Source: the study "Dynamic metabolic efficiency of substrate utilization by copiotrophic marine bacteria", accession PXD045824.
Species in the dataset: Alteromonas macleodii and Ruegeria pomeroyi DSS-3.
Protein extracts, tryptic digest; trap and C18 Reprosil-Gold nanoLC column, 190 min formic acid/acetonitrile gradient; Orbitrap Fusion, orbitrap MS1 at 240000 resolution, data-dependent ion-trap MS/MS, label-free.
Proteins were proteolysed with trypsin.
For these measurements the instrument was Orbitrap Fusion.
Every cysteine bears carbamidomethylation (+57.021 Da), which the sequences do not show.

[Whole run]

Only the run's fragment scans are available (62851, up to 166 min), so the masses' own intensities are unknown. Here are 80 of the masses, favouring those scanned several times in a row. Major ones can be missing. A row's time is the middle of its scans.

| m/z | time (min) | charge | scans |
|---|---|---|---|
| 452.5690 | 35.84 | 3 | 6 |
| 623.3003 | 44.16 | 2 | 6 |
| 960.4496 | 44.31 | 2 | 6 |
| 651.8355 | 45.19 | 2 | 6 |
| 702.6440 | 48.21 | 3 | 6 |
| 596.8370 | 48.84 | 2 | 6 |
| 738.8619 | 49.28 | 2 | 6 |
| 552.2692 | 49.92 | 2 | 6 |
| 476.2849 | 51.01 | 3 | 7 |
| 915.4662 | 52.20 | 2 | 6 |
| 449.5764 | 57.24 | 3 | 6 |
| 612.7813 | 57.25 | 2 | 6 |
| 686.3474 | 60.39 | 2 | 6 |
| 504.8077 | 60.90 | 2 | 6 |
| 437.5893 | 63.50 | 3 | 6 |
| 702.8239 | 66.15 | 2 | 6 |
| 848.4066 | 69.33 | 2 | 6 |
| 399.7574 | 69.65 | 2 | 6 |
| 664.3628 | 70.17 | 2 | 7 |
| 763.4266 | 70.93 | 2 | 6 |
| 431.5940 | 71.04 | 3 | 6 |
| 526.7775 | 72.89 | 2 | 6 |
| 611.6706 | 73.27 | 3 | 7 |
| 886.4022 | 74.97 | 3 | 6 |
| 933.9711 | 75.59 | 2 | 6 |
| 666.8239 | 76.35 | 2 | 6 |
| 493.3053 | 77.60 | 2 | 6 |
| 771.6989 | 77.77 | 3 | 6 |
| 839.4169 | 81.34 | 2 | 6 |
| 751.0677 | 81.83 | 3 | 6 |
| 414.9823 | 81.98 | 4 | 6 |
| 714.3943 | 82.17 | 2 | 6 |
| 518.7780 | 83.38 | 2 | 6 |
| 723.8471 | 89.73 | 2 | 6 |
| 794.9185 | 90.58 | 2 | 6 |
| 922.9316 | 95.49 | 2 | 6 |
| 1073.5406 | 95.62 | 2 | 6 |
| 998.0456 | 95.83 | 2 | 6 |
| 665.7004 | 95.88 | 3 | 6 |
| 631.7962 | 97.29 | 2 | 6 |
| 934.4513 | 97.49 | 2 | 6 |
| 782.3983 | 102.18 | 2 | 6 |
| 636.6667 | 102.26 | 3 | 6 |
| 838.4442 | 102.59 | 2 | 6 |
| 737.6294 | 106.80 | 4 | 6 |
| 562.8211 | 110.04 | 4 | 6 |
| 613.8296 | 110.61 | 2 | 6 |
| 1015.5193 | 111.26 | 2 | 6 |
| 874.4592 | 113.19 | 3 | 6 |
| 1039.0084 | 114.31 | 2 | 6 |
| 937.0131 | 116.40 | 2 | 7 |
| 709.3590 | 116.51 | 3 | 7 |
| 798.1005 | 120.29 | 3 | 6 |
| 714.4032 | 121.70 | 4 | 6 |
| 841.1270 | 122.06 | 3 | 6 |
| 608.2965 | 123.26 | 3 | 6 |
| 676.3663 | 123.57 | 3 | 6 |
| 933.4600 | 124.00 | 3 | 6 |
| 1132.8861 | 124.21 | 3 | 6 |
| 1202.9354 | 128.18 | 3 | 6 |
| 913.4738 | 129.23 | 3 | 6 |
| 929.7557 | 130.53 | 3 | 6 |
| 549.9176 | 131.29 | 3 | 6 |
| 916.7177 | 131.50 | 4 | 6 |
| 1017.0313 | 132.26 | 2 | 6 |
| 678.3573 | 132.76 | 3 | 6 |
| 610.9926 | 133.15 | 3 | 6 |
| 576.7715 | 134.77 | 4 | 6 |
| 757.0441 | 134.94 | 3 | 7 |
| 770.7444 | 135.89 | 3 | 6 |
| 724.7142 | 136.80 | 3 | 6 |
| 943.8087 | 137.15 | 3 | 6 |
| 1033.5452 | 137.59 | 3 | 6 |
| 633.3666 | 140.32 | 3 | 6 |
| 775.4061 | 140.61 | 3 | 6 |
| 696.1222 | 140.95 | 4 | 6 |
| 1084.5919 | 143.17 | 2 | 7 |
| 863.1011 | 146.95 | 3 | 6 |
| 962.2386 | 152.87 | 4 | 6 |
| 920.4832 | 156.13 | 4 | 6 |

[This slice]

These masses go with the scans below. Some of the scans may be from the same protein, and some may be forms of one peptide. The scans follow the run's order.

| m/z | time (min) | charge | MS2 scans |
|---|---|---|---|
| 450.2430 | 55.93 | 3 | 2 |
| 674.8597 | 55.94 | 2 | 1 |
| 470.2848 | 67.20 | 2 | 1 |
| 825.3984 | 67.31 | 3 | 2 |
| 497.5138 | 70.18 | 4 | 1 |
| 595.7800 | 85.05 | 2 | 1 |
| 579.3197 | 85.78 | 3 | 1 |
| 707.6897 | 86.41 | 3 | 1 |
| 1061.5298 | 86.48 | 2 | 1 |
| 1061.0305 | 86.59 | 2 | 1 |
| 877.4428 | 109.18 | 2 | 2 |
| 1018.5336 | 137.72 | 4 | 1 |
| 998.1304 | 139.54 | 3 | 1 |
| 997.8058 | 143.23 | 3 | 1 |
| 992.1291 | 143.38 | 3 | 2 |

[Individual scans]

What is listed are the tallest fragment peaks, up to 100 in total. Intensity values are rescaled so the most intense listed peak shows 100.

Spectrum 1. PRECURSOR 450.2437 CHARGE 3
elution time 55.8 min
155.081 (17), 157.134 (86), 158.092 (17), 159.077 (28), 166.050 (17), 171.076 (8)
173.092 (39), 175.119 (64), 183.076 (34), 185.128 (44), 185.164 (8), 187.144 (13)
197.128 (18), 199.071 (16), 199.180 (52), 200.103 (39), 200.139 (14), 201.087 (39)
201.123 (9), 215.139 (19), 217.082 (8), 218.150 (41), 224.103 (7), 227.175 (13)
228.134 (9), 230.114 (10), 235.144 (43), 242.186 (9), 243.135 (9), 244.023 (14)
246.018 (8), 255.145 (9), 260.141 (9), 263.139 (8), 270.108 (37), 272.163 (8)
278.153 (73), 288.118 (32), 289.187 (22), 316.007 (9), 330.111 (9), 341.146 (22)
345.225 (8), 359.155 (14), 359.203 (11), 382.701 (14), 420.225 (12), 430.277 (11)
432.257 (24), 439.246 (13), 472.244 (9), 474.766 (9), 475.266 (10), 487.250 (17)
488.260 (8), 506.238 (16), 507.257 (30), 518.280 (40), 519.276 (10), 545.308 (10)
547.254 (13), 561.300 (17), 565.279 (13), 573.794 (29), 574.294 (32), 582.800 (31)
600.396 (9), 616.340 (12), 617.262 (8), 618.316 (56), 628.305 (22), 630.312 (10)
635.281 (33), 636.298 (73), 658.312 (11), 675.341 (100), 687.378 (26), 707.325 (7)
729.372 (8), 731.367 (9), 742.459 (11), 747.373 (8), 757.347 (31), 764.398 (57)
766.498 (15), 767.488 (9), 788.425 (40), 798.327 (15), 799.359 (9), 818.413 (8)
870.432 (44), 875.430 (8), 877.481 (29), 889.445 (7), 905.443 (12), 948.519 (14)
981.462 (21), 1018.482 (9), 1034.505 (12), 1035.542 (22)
Peptide matches:
* LAESALKESMAAK (confidence 99%)
Protein: Uncharacterized protein (SPO2721, Q5LPX5)
Ions assigned: 157.134 [a2]; 185.128 [b2]; 200.139 [y2-H2O]; 201.123 [y2-NH3]; 218.150 [y2]; 270.108 [internal AES-H2O]; 272.163 [y3-NH3]; 288.118 [internal AES]; 289.187 [y3]; 359.155 [internal AESA]; 382.701 [y7++]; 420.225 [y4]; 439.246 [y8++]; 472.244 [b5]; 474.766 [y9++]; 475.266 [y9++ iso1]; 507.257 [y5]; 518.280 [y10++]; 573.794 [y11-H2O++]; 574.294 [y11-NH3++]; 582.800 [y11++]; 618.316 [y12++]; 636.298 [y6]; 747.373 [y7-NH3]; 764.398 [y7]; 877.481 [y8]; 948.519 [y9]; 1035.542 [y10]

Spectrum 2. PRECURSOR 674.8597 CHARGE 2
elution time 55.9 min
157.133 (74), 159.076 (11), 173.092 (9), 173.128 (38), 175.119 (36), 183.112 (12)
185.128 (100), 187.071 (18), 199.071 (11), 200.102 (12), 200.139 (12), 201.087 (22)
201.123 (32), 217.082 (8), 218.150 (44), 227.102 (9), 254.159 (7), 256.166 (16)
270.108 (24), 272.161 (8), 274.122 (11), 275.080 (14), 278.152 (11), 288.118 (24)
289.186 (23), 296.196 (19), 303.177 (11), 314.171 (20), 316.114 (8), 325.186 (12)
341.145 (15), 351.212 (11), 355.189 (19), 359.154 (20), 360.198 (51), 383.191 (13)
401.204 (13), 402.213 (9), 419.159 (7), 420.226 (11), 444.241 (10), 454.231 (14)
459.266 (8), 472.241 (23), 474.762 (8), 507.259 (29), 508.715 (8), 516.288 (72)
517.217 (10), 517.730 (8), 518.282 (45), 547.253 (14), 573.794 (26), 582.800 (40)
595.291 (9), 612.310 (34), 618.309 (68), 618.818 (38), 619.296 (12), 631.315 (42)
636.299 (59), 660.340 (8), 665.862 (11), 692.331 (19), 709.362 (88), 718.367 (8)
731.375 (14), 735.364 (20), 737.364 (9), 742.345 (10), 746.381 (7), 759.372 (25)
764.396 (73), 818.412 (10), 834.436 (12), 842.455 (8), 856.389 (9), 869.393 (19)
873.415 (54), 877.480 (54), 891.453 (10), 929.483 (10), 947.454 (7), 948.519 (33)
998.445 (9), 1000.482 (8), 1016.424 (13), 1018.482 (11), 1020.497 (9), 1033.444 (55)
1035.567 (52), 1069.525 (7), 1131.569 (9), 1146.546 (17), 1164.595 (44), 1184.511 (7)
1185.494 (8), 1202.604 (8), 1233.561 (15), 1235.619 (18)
The same neutral mass as scan 1, in a different charge state and at about the same time. Shared peaks include that scan's y5, y6, y7, y8, y9, y9++, y10++ and y11++.
Peptide matches:
* LAESALKESMAAK (confidence 99%)
Protein: Uncharacterized protein (SPO2721, Q5LPX5)
Ions assigned: 157.133 [a2]; 159.076 [internal SA]; 173.092 [internal AE-CO]; 185.128 [b2]; 199.071 [internal ES-H2O]; 200.139 [y2-H2O]; 201.087 [internal AE]; 201.123 [y2-NH3]; 217.082 [internal ES]; 218.150 [y2]; 270.108 [internal AES-H2O]; 272.161 [y3-NH3]; 274.122 [internal MAA]; 288.118 [internal AES]; 289.186 [y3]; 314.171 [b3]; 359.154 [internal AESA]; 383.191 [b4-H2O]; 401.204 [b4]; 402.213 [y4-H2O]; 419.159 [internal ESMA]; 420.226 [y4]; 444.241 [a5]; 454.231 [b5-H2O]; 472.241 [b5]; 474.762 [y9++]; 507.259 [y5]; 518.282 [y10++]; 573.794 [y11-H2O++]; 582.800 [y11++]; 636.299 [y6]; 665.862 [precursor-H2O++]; 746.381 [y7-H2O]; 764.396 [y7]; 842.455 [b8]; 877.480 [y8]; 929.483 [b9]; 948.519 [y9]; 1131.569 [b11]; 1164.595 [y11]; 1202.604 [b12]; 1235.619 [y12]
Likely also present: ISICNQDGVGGAR/2 at m/z 673.83, with 175.119 [y1]; 303.177 [y3]; 360.198 [y4]; 459.266 [y5]; 516.288 [y6]; 631.315 [y7]; 759.372 [y8]; 873.415 [y9]; 1033.444 [y10]; 1233.561 [y12]

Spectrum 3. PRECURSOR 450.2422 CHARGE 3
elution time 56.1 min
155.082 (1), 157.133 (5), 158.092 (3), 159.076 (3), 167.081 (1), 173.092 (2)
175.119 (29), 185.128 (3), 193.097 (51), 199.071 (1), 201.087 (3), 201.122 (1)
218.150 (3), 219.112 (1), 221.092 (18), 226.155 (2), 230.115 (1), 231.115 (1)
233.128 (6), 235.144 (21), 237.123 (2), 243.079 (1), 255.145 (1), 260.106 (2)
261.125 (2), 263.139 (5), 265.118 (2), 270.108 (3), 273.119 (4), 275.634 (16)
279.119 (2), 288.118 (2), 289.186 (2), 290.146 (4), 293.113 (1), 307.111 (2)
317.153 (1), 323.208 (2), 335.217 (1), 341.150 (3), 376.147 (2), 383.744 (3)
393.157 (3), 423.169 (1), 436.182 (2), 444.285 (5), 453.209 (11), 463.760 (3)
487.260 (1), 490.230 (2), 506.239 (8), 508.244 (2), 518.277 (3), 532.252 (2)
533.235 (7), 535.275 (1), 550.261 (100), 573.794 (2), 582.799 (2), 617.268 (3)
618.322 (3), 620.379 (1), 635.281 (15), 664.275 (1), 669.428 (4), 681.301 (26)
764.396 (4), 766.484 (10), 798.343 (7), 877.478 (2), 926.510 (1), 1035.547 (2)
Same neutral mass as scan 2, at another charge and at about the same time. Shared peaks include that scan's b2, y2, y3, y7, y8, y10++ and y11++.
Peptide matches:
* LAESALKESMAAK (confidence 90%)
Protein: Uncharacterized protein (SPO2721, Q5LPX5)
Ions assigned: 157.133 [a2]; 185.128 [b2]; 201.122 [y2-NH3]; 218.150 [y2]; 289.186 [y3]; 490.230 [y5-NH3]; 518.277 [y10++]; 573.794 [y11-H2O++]; 582.799 [y11++]; 618.322 [y12++]; 764.396 [y7]; 877.478 [y8]; 1035.547 [y10]

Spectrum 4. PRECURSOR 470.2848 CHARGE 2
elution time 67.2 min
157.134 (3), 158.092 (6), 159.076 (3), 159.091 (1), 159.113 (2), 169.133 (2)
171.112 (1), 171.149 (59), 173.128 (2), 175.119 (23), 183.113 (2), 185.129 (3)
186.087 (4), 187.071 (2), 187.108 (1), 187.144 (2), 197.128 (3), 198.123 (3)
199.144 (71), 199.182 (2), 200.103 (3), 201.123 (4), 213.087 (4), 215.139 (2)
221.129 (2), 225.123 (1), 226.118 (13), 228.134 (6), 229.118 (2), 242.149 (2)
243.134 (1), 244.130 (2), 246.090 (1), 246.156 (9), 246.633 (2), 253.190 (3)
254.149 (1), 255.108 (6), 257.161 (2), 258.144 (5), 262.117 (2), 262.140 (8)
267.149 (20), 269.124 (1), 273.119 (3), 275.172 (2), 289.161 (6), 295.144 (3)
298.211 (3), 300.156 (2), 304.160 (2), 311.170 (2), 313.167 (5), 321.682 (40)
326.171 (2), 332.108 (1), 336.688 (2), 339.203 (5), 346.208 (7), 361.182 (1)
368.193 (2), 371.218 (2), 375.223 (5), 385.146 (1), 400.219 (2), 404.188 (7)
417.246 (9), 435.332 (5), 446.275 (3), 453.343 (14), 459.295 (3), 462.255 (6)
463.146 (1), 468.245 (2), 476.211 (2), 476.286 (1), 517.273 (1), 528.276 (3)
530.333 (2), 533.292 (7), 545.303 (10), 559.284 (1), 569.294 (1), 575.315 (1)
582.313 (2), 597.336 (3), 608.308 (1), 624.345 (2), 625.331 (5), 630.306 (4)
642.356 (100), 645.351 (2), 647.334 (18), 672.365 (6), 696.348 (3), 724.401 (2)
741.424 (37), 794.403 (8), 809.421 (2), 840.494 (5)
Peptide matches:
* VVVPQLER (confidence 99%)
Protein: Cobyric acid synthase (cobQ, Q5LU17)
Ions assigned: 158.092 [y1-NH3]; 169.133 [internal VP-CO]; 171.149 [a2]; 175.119 [y1]; 197.128 [internal VP]; 198.123 [internal PQ-CO]; 199.144 [b2]; 215.139 [internal LE-CO]; 225.123 [internal LE-H2O]; 226.118 [internal PQ]; 242.149 [internal QL]; 243.134 [internal LE]; 298.211 [b3]; 304.160 [y2]; 313.167 [y5-NH3++]; 321.682 [y5++]; 339.203 [internal PQL]; 371.218 [y6++]; 400.219 [y3-NH3]; 417.246 [y3]; 468.245 [internal PQLE]; 528.276 [y4-NH3]; 545.303 [y4]; 624.345 [y5-H2O]; 625.331 [y5-NH3]; 642.356 [y5]; 724.401 [y6-NH3]; 741.424 [y6]; 840.494 [y7]
Likely also present: FFNASLDK/2 at m/z 471.24, with 262.140 [y2]; 295.144 [b2]; 375.223 [y3]; 462.255 [y4]; 533.292 [y5]; 647.334 [y6]; 794.403 [y7]

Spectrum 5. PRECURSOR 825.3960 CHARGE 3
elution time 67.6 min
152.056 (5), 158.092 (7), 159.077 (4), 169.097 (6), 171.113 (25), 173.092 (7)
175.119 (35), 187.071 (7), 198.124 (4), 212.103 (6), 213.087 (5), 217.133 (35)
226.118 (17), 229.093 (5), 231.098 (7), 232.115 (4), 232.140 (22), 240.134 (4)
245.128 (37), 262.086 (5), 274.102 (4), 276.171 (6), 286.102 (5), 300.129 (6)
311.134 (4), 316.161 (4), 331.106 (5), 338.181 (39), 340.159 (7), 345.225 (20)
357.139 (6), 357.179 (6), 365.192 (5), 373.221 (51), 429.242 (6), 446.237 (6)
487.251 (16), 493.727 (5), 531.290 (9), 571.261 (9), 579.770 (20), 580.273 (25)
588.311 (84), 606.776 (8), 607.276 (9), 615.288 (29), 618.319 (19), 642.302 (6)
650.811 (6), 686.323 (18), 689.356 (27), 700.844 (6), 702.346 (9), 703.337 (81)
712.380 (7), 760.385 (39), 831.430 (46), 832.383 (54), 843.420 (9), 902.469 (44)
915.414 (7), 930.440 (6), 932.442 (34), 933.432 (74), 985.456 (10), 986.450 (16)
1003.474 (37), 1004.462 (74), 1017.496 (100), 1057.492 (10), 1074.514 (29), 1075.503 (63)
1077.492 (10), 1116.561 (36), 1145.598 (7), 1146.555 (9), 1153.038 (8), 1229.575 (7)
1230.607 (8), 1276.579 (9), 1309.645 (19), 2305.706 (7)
Peptide matches:
* VAPFKPQNMSNNAAATEN[Deamidated]GGEIGR (confidence 99%)
Protein: Cobyric acid synthase (cobQ, Q5LU17)
Ions assigned: 158.092 [y1-NH3]; 171.113 [b2]; 175.119 [y1]; 232.140 [y2]; 300.129 [internal NNA]; 340.159 [internal PQN]; 345.225 [y3]; 357.179 [internal GGEI]; 373.221 [internal PFK]; 493.727 [y10-H2O++]; 531.290 [y5]; 588.311 [y6]; 703.337 [y7]; 712.380 [internal PFKPQN]; 832.383 [y8]; 915.414 [y9-H2O]; 933.432 [y9]; 986.450 [y10-H2O]; 1004.462 [y10]; 1057.492 [y11-H2O]; 1075.503 [y11]; 1146.555 [y12]

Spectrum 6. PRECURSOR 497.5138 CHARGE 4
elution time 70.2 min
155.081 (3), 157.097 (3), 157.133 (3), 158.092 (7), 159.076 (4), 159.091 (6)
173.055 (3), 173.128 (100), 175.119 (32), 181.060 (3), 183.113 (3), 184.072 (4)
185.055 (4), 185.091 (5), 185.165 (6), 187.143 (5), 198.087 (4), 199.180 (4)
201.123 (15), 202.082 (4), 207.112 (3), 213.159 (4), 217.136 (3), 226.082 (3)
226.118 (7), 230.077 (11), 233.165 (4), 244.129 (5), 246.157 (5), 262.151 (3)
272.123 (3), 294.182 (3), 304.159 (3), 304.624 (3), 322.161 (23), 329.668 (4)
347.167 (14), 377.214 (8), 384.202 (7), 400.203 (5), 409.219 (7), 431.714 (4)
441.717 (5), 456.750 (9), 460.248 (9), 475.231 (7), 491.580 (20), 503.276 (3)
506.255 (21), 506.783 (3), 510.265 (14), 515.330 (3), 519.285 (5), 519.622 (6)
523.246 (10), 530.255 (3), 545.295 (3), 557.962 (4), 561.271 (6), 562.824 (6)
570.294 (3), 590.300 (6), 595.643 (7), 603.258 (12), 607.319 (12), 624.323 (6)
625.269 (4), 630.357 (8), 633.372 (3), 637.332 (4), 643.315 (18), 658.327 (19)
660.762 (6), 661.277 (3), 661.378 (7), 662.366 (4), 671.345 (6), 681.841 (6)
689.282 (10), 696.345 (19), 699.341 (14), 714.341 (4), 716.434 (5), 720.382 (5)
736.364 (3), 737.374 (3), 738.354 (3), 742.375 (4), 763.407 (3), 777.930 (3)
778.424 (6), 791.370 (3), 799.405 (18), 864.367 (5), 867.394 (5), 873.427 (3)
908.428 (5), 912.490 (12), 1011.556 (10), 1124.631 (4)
Peptide matches:
* SINDSTDKIVLGVHETTR with an M+2 precursor (confidence 98%)
Protein: Uncharacterized protein (SPO2721, Q5LPX5)
Ions assigned: 157.097 [internal GV]; 158.092 [y1-NH3]; 173.128 [a2]; 175.119 [y1]; 183.113 [b2-H2O]; 185.165 [internal IV-CO]; 201.123 [b2]; 202.082 [internal ND-CO]; 213.159 [internal IV]; 230.077 [internal ND]; 244.129 [internal DK]; 322.161 [y5++]; 377.214 [y3]; 400.203 [y7++]; 456.750 [y8++]; 506.255 [y4]; 519.285 [y14+++]; 519.622 [y14+++ iso1]; 562.824 [y10++]; 595.643 [y16+++]; 643.315 [y5]; 778.424 [y14++]; 799.405 [y7]; 912.490 [y8]; 1011.556 [y9]; 1124.631 [y10]

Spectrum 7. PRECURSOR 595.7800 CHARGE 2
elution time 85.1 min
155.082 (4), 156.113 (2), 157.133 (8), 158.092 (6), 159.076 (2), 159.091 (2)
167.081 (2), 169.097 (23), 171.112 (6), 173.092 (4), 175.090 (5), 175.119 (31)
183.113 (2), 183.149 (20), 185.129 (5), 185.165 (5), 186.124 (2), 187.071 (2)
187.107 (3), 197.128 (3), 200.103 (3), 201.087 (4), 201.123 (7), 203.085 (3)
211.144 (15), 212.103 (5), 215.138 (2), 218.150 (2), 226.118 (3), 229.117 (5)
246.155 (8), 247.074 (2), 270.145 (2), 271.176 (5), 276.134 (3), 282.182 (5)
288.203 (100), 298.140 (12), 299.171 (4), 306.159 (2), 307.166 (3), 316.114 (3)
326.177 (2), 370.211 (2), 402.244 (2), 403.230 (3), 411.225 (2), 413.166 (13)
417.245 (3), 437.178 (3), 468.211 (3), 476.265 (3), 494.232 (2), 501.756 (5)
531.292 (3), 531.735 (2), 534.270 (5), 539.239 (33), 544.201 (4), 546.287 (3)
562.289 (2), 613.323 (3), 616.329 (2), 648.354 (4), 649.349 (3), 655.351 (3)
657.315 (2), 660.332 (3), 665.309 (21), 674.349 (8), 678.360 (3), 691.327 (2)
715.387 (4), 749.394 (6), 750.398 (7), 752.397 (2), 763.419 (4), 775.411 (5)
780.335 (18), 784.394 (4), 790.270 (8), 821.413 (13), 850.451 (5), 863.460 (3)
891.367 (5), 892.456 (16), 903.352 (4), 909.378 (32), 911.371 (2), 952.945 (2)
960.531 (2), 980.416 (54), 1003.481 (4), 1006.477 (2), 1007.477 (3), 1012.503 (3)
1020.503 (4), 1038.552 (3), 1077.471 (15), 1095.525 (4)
Peptide matches:
* LPAEDMMDIR (confidence 99%)
Protein: Cobyric acid synthase (cobQ, Q5LU17)
Ions assigned: 158.092 [y1-NH3]; 169.097 [internal PA]; 173.092 [internal AE-CO]; 175.119 [y1]; 183.149 [a2]; 201.087 [internal AE]; 201.123 [internal DI-CO]; 211.144 [b2]; 229.117 [internal DI]; 247.074 [internal DM]; 271.176 [y2-NH3]; 282.182 [b3]; 288.203 [y2]; 298.140 [internal PAE]; 316.114 [internal AED]; 403.230 [y3]; 411.225 [b4]; 413.166 [internal PAED]; 534.270 [y4]; 539.239 [y9++]; 665.309 [y5]; 780.335 [y6]; 891.367 [y7-H2O]; 903.352 [b8]; 909.378 [y7]; 980.416 [y8]; 1077.471 [y9]

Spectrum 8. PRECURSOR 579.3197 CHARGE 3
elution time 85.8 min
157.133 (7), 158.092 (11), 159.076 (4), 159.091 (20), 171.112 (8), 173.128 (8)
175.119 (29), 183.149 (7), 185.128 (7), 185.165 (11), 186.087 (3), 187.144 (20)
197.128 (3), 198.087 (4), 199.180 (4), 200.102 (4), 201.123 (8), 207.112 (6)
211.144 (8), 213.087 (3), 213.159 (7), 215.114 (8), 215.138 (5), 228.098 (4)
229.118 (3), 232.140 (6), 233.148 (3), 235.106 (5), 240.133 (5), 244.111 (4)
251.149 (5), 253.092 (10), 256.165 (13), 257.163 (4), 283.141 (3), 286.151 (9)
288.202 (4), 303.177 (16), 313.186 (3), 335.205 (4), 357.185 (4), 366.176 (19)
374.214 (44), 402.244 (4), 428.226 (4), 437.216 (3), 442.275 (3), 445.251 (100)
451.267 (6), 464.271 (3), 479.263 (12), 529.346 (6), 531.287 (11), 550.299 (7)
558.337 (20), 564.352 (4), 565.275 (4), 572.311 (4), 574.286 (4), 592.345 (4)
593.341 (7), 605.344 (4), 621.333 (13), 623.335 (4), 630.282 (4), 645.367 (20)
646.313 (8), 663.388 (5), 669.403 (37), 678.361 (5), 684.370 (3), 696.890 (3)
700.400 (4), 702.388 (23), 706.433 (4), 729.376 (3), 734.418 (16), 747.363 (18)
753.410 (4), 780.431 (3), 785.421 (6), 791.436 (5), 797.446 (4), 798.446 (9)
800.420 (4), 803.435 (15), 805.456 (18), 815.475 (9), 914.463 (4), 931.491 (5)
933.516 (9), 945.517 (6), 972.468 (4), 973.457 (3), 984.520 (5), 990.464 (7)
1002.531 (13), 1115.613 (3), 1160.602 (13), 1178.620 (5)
Peptide matches:
* AALLDHIAQTGSIAAAGR (confidence 99%)
Protein: Molybdenum-binding transcriptional regulator, ModE family (SPO0700, Q5LVK1)
Ions assigned: 157.133 [internal AL-CO]; 158.092 [y1-NH3]; 159.076 [internal TG]; 173.128 [internal SI-CO]; 175.119 [y1]; 185.128 [internal AL]; 200.102 [internal AQ]; 201.123 [internal SI]; 215.114 [y2-NH3]; 229.118 [internal LD]; 232.140 [y2]; 251.149 [internal HI]; 253.092 [internal DH]; 256.165 [b3]; 286.151 [y3-NH3]; 303.177 [y3]; 313.186 [internal IAQ]; 357.185 [y4-NH3]; 366.176 [internal LDH]; 374.214 [y4]; 428.226 [y5-NH3]; 437.216 [internal DHIA]; 445.251 [y5]; 479.263 [internal LLDH]; 558.337 [y6]; 593.341 [a6]; 621.333 [b6]; 645.367 [y7]; 702.388 [y8]; 734.418 [b7]; 785.421 [y9-H2O]; 803.435 [y9]; 805.456 [b8]; 914.463 [y10-NH3]; 931.491 [y10]; 933.516 [b9]; 984.520 [y11-H2O]; 1002.531 [y11]; 1115.613 [y12]; 1160.602 [b12-H2O]; 1178.620 [b12]
Likely also present: TLGDEGGIGWTDEQVR/3 at m/z 578.28, with 215.138 [b2]; 402.244 [y3]; 531.287 [y4]; 646.313 [y5]; 747.363 [y6]; 990.464 [y8]

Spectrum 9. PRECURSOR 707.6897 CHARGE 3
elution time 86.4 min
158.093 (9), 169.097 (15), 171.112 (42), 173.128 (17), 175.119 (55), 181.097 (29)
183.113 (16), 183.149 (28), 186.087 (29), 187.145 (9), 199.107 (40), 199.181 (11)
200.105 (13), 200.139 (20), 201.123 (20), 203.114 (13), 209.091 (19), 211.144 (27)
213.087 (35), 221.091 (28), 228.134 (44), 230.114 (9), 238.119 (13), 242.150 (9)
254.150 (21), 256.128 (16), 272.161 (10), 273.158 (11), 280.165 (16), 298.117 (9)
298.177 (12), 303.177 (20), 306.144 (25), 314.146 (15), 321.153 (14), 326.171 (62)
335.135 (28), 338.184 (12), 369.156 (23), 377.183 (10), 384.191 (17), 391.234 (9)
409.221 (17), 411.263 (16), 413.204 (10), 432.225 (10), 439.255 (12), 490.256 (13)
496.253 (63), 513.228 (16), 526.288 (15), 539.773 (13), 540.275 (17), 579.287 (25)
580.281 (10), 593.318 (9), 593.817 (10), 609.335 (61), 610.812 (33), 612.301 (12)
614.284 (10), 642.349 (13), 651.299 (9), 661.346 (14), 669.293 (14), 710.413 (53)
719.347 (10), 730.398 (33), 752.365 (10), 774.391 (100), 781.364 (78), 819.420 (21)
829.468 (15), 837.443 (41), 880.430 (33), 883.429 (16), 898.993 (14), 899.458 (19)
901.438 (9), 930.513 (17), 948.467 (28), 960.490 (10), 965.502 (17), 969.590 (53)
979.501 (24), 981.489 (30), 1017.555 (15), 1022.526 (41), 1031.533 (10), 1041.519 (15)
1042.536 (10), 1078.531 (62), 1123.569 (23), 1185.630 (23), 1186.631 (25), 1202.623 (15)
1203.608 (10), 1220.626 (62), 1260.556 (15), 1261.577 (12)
Peptide matches:
* GGAQGGSATLTPTGQEVLSAYR (confidence 99%)
Protein: Molybdenum-binding transcriptional regulator, ModE family (SPO0700, Q5LVK1)
Ions assigned: 158.093 [a3]; 175.119 [y1]; 186.087 [b3]; 238.119 [internal PTG-H2O]; 254.150 [internal LSA-H2O]; 256.128 [internal PTG]; 272.161 [internal LSA]; 314.146 [b4]; 321.153 [y2-NH3]; 338.184 [y2]; 409.221 [y3]; 496.253 [y4]; 513.228 [internal PTGQE]; 609.335 [y5]; 610.812 [y11++]; 612.301 [internal PTGQEV]; 661.346 [y12++]; 669.293 [b9-H2O]; 837.443 [y7]; 883.429 [b11-H2O]; 901.438 [b11]; 948.467 [y8-NH3]; 965.502 [y8]; 1022.526 [y9]; 1123.569 [y10]; 1202.623 [y11-H2O]; 1203.608 [y11-NH3]; 1220.626 [y11]
Likely also present: YGNPTVAMFEQR/2 at m/z 706.83, with 221.091 [b2]; 303.177 [y2]; 335.135 [b3]; 579.287 [y4]; 781.364 [y6]; 880.430 [y7]; 1078.531 [y9]

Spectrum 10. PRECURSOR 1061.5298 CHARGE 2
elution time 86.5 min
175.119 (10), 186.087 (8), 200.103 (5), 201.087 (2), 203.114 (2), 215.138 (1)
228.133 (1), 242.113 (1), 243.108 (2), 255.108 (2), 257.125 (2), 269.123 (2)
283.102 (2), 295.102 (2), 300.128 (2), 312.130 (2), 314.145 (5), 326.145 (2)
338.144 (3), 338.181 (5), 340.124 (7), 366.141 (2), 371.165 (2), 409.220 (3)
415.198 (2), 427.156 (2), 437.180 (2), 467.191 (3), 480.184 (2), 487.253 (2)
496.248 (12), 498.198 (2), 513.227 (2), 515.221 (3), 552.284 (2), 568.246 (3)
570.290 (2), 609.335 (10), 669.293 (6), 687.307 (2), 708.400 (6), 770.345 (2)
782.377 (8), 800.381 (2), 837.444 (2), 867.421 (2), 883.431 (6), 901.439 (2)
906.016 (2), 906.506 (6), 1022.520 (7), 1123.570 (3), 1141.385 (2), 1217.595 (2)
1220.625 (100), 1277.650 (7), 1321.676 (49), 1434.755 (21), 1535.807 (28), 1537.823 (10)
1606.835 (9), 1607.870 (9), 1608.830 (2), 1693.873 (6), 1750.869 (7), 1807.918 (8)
Peptide matches:
* GGAQGGSATLTPTGQEVLSAYR with an M+1 precursor (confidence 99%)
Protein: Molybdenum-binding transcriptional regulator, ModE family (SPO0700, Q5LVK1)
Ions assigned: 175.119 [y1]; 186.087 [b3]; 200.103 [internal AQ]; 215.138 [internal TL]; 243.108 [internal QGG]; 257.125 [internal GAQ]; 314.145 [b4]; 338.181 [y2]; 371.165 [b5]; 409.220 [y3]; 496.248 [y4]; 498.198 [b7-NH3]; 513.227 [internal PTGQE]; 515.221 [b7]; 568.246 [b8-H2O]; 609.335 [y5]; 669.293 [b9-H2O]; 687.307 [b9]; 708.400 [y6]; 782.377 [b10-H2O]; 800.381 [b10]; 837.444 [y7]; 883.431 [b11-H2O]; 901.439 [b11]; 1022.520 [y9]; 1123.570 [y10]; 1220.625 [y11]; 1321.676 [y12]; 1434.755 [y13]; 1535.807 [y14]; 1606.835 [y15]; 1693.873 [y16]; 1750.869 [y17]; 1807.918 [y18]

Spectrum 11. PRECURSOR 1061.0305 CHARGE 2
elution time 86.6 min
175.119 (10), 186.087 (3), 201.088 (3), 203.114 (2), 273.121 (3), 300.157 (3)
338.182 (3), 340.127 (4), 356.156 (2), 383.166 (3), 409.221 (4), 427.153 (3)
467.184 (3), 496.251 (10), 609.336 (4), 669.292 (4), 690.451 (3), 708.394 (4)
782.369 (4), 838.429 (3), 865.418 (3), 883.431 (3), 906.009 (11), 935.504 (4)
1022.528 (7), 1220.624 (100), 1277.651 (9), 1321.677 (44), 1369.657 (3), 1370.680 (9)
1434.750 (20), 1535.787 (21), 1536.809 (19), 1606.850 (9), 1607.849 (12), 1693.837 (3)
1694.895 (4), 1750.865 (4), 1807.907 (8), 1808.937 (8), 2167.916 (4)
The same neutral mass as scan 9, in a different charge state and at about the same time. Shared peaks include that scan's b3, y1, y2, y3, y4, y5, y9 and y11.
Peptide matches:
* GGAQGGSATLTPTGQEVLSAYR (confidence 99%)
Protein: Molybdenum-binding transcriptional regulator, ModE family (SPO0700, Q5LVK1)
Ions assigned: 175.119 [y1]; 186.087 [b3]; 273.121 [internal GGSA]; 300.157 [internal TPT]; 338.182 [y2]; 409.221 [y3]; 496.251 [y4]; 609.336 [y5]; 669.292 [b9-H2O]; 708.394 [y6]; 782.369 [b10-H2O]; 838.429 [y16-H2O++]; 883.431 [b11-H2O]; 1022.528 [y9]; 1220.624 [y11]; 1321.677 [y12]; 1434.750 [y13]; 1535.787 [y14]; 1606.850 [y15]; 1607.849 [y15 iso1]; 1807.907 [y18]

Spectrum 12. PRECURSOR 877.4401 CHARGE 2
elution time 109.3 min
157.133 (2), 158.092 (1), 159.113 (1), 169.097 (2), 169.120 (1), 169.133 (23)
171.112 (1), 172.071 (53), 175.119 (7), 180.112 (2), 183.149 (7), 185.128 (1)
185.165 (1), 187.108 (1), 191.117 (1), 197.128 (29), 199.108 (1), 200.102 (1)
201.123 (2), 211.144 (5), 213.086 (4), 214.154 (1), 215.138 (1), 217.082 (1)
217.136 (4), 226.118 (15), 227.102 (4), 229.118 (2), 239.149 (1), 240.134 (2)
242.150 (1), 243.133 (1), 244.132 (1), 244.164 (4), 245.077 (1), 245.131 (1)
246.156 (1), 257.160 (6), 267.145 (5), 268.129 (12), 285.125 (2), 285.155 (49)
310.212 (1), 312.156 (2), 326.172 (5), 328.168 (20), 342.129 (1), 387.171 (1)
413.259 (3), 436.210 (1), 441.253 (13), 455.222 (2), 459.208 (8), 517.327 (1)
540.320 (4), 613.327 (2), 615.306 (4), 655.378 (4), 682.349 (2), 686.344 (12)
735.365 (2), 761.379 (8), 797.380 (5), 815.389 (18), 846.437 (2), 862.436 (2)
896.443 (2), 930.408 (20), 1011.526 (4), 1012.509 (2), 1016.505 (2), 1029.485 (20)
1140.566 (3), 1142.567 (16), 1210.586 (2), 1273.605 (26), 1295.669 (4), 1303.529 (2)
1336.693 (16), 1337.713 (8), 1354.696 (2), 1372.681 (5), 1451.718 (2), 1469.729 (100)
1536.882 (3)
Peptide matches:
* NGIPVMLVDEARPLDD (confidence 99%)
Protein: UPF0434 protein SPO3421 (SPO3421, Q5LMZ1)
Ions assigned: 169.133 [internal PV-CO]; 171.112 [internal GI]; 172.071 [b2]; 183.149 [internal IP-CO]; 197.128 [internal PV]; 201.123 [internal LD-CO]; 211.144 [internal IP]; 217.082 [internal DE-CO]; 217.136 [internal ML-CO]; 229.118 [internal LD]; 245.077 [internal DE]; 245.131 [internal ML]; 257.160 [a3]; 267.145 [b3-H2O]; 268.129 [b3-NH3]; 285.155 [b3]; 310.212 [internal IPV]; 326.172 [internal PLD]; 328.168 [internal PVM]; 441.253 [internal IPVM]; 459.208 [y4]; 540.320 [internal PVMLV]; 615.306 [y5]; 686.344 [y6]; 735.365 [y13++]; 797.380 [y7-H2O]; 815.389 [y7]; 930.408 [y8]; 1029.485 [y9]; 1142.567 [y10]; 1273.605 [y11]; 1295.669 [b12]; 1372.681 [y12]; 1451.718 [y13-H2O]; 1469.729 [y13]

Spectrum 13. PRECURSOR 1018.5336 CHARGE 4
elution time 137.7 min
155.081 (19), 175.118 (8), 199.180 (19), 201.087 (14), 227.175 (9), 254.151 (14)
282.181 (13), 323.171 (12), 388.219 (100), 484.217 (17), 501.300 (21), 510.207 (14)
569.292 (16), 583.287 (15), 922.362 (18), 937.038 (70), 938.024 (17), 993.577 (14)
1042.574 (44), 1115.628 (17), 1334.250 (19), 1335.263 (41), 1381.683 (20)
Peptide matches:
* MANFDDLDPLAAEPGVSVEIIPAGRPLPGDADLVLLPGSK with an M+1 precursor (confidence 60%)
Protein: Cobyric acid synthase (cobQ, Q5LU17), if the peptide is right
Ions assigned: 155.081 [internal PG]; 199.180 [internal II-CO]; 201.087 [internal AE]; 227.175 [internal II]; 254.151 [internal PGV]; 282.181 [internal PLA]; 388.219 [y4]; 501.300 [y5]; 569.292 [internal PGVSVE]; 922.362 [b8]; 937.038 [y19++]; 993.577 [y20++]; 1334.250 [y27++]

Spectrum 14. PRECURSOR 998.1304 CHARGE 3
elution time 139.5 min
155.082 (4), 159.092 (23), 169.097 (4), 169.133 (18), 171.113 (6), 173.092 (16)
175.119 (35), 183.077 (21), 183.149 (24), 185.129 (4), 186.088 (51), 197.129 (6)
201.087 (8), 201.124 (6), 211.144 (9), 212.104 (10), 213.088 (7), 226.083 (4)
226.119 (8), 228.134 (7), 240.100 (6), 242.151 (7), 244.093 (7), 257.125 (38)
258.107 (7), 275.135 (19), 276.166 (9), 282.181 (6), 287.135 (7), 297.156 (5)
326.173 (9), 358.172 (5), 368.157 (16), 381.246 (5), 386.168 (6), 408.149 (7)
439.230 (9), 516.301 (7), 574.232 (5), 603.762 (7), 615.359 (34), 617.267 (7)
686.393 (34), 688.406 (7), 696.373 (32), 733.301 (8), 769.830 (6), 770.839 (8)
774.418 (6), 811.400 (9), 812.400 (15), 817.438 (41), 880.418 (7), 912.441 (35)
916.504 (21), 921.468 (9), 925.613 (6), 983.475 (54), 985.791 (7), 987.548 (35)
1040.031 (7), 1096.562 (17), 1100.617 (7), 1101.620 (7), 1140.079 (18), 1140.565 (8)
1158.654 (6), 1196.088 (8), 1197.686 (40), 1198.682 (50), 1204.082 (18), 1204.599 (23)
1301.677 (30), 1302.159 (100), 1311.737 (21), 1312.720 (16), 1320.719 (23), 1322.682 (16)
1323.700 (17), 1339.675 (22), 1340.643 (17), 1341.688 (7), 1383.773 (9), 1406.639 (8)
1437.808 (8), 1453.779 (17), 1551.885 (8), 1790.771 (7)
Peptide matches:
* LNMNDEM[Oxidation]STSITNAIDQLATDGSLYTR with an M+2 precursor (confidence 50%)
* LNM[Oxidation]NDEMSTSITNAIDQLATDGSLYTR with an M+2 precursor (confidence 35%)
* LNM[Oxidation]NDEMSTSITNAIDQ[Deamidated]LATDGSLYTR with an M+1 precursor (confidence 5%)
Protein: Uncharacterized protein (SPO2721, Q5LPX5)
Ions assigned (top candidate): 175.119 [y1]; 228.134 [b2]; 276.166 [y2]; 439.230 [y3]; 696.373 [y6]; 811.400 [y7]; 812.400 [y7 iso1]; 912.441 [y8]; 983.475 [y9]; 1096.562 [y10]

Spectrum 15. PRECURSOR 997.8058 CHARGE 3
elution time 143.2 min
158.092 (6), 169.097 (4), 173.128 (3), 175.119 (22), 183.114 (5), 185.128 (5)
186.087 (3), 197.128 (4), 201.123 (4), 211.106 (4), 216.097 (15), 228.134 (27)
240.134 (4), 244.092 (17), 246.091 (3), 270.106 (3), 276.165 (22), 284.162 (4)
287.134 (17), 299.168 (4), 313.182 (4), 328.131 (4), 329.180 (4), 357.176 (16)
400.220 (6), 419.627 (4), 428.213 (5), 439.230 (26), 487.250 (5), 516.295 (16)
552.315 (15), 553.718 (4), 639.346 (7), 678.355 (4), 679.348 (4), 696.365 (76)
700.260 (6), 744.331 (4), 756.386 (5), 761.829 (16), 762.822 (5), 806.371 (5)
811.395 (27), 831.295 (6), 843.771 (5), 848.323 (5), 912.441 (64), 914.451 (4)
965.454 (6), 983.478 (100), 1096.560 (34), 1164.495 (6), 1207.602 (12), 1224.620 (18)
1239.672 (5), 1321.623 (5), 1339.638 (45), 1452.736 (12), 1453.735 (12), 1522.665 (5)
Peptide matches:
* LNMNDEM[Oxidation]STSITNAIDQLATDGSLYTR with an M+1 precursor (confidence 80%)
* LNM[Oxidation]NDEMSTSITNAIDQLATDGSLYTR with an M+1 precursor (confidence 5%)
The site of the modification is ambiguous.
Protein: Uncharacterized protein (SPO2721, Q5LPX5)
Ions assigned (top candidate): 158.092 [y1-NH3]; 173.128 [internal SI-CO]; 175.119 [y1]; 183.114 [internal SI-H2O]; 185.128 [internal AI]; 186.087 [internal NA]; 201.123 [internal SI]; 211.106 [b2-NH3]; 216.097 [internal TN]; 228.134 [b2]; 244.092 [internal DQ]; 246.091 [internal NM]; 276.165 [y2]; 287.134 [internal TNA]; 299.168 [internal NAI]; 329.180 [internal ITN]; 357.176 [internal IDQ]; 400.220 [internal ITNA]; 428.213 [internal AIDQ]; 439.230 [y3]; 552.315 [y4]; 639.346 [y5]; 678.355 [y6-H2O]; 679.348 [y6-NH3]; 696.365 [y6]; 700.260 [b6-NH3]; 811.395 [y7]; 912.441 [y8]; 983.478 [y9]; 1096.560 [y10]; 1207.602 [y11-NH3]; 1224.620 [y11]; 1321.623 [y12-H2O]; 1339.638 [y12]; 1452.736 [y13]; 1453.735 [y13 iso1]

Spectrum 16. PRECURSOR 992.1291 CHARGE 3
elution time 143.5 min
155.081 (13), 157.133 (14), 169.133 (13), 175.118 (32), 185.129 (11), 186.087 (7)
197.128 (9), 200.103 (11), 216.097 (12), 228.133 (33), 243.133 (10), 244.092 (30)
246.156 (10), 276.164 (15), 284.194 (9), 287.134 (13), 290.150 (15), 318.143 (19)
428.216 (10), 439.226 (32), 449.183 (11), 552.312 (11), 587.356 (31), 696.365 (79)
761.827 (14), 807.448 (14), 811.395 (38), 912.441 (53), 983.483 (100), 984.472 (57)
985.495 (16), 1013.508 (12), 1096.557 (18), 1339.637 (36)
Peptide matches:
* LNMNDEMSTSITNAIDQLATDGSLYTR (confidence 90%)
Protein: Uncharacterized protein (SPO2721, Q5LPX5)
Ions assigned: 157.133 [internal AI-CO]; 175.118 [y1]; 185.129 [internal AI]; 186.087 [internal NA]; 216.097 [internal TN]; 228.133 [b2]; 244.092 [internal DQ]; 276.164 [y2]; 287.134 [internal TNA]; 439.226 [y3]; 552.312 [y4]; 696.365 [y6]; 811.395 [y7]; 912.441 [y8]; 983.483 [y9]; 1096.557 [y10]; 1339.637 [y12]

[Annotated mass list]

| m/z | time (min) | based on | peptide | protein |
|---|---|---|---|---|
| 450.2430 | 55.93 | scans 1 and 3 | LAESALKESMAAK | Uncharacterized protein (Q5LPX5) |
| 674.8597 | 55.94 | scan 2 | LAESALKESMAAK | Uncharacterized protein (Q5LPX5) |
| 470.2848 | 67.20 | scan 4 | VVVPQLER | cobQ |
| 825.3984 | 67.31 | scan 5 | VAPFKPQNMSNNAAATEN[Deamidated]GGEIGR | cobQ |
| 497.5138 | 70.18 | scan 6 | SINDSTDKIVLGVHETTR with an M+2 precursor | Uncharacterized protein (Q5LPX5) |
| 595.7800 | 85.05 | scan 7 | LPAEDMMDIR | cobQ |
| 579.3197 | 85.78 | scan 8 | AALLDHIAQTGSIAAAGR | Molybdenum-binding transcriptional regulator, ModE family (Q5LVK1) |
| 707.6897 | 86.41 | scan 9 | GGAQGGSATLTPTGQEVLSAYR | Molybdenum-binding transcriptional regulator, ModE family (Q5LVK1) |
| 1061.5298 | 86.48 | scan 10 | GGAQGGSATLTPTGQEVLSAYR with an M+1 precursor | Molybdenum-binding transcriptional regulator, ModE family (Q5LVK1) |
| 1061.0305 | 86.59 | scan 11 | GGAQGGSATLTPTGQEVLSAYR | Molybdenum-binding transcriptional regulator, ModE family (Q5LVK1) |
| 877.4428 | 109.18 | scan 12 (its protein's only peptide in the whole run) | NGIPVMLVDEARPLDD | SPO3421 (rests on one peptide) |
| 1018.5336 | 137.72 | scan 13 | MANFDDLDPLAAEPGVSVEIIPAGRPLPGDADLVLLPGSK with an M+1 precursor (uncertain) | cobQ, if the peptide is right |
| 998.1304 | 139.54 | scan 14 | LNMNDEM[Oxidation]STSITNAIDQLATDGSLYTR with an M+2 precursor (modification uncertain) | Uncharacterized protein (Q5LPX5) |
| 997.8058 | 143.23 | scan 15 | LNMNDEM[Oxidation]STSITNAIDQLATDGSLYTR with an M+1 precursor (site uncertain) | Uncharacterized protein (Q5LPX5) |
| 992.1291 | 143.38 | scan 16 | LNMNDEMSTSITNAIDQLATDGSLYTR | Uncharacterized protein (Q5LPX5) |

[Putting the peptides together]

- Scans 1, 2, 3, 6, 14, 15 and 16: 3 peptides of Uncharacterized protein (SPO2721, Q5LPX5). These scans cover residues 21-47, 61-73 and 160-177 of its 198 residues.
- Scans 4, 5 and 7: 3 peptides of Cobyric acid synthase (cobQ, Q5LU17). These scans cover residues 34-57, 233-242 and 251-258 of its 485 residues. Scan 13 may belong here too.
- Scans 8, 9, 10 and 11: 2 peptides of Molybdenum-binding transcriptional regulator, ModE family (SPO0700, Q5LVK1). These scans cover residues 44-61 and 91-112 of its 140 residues.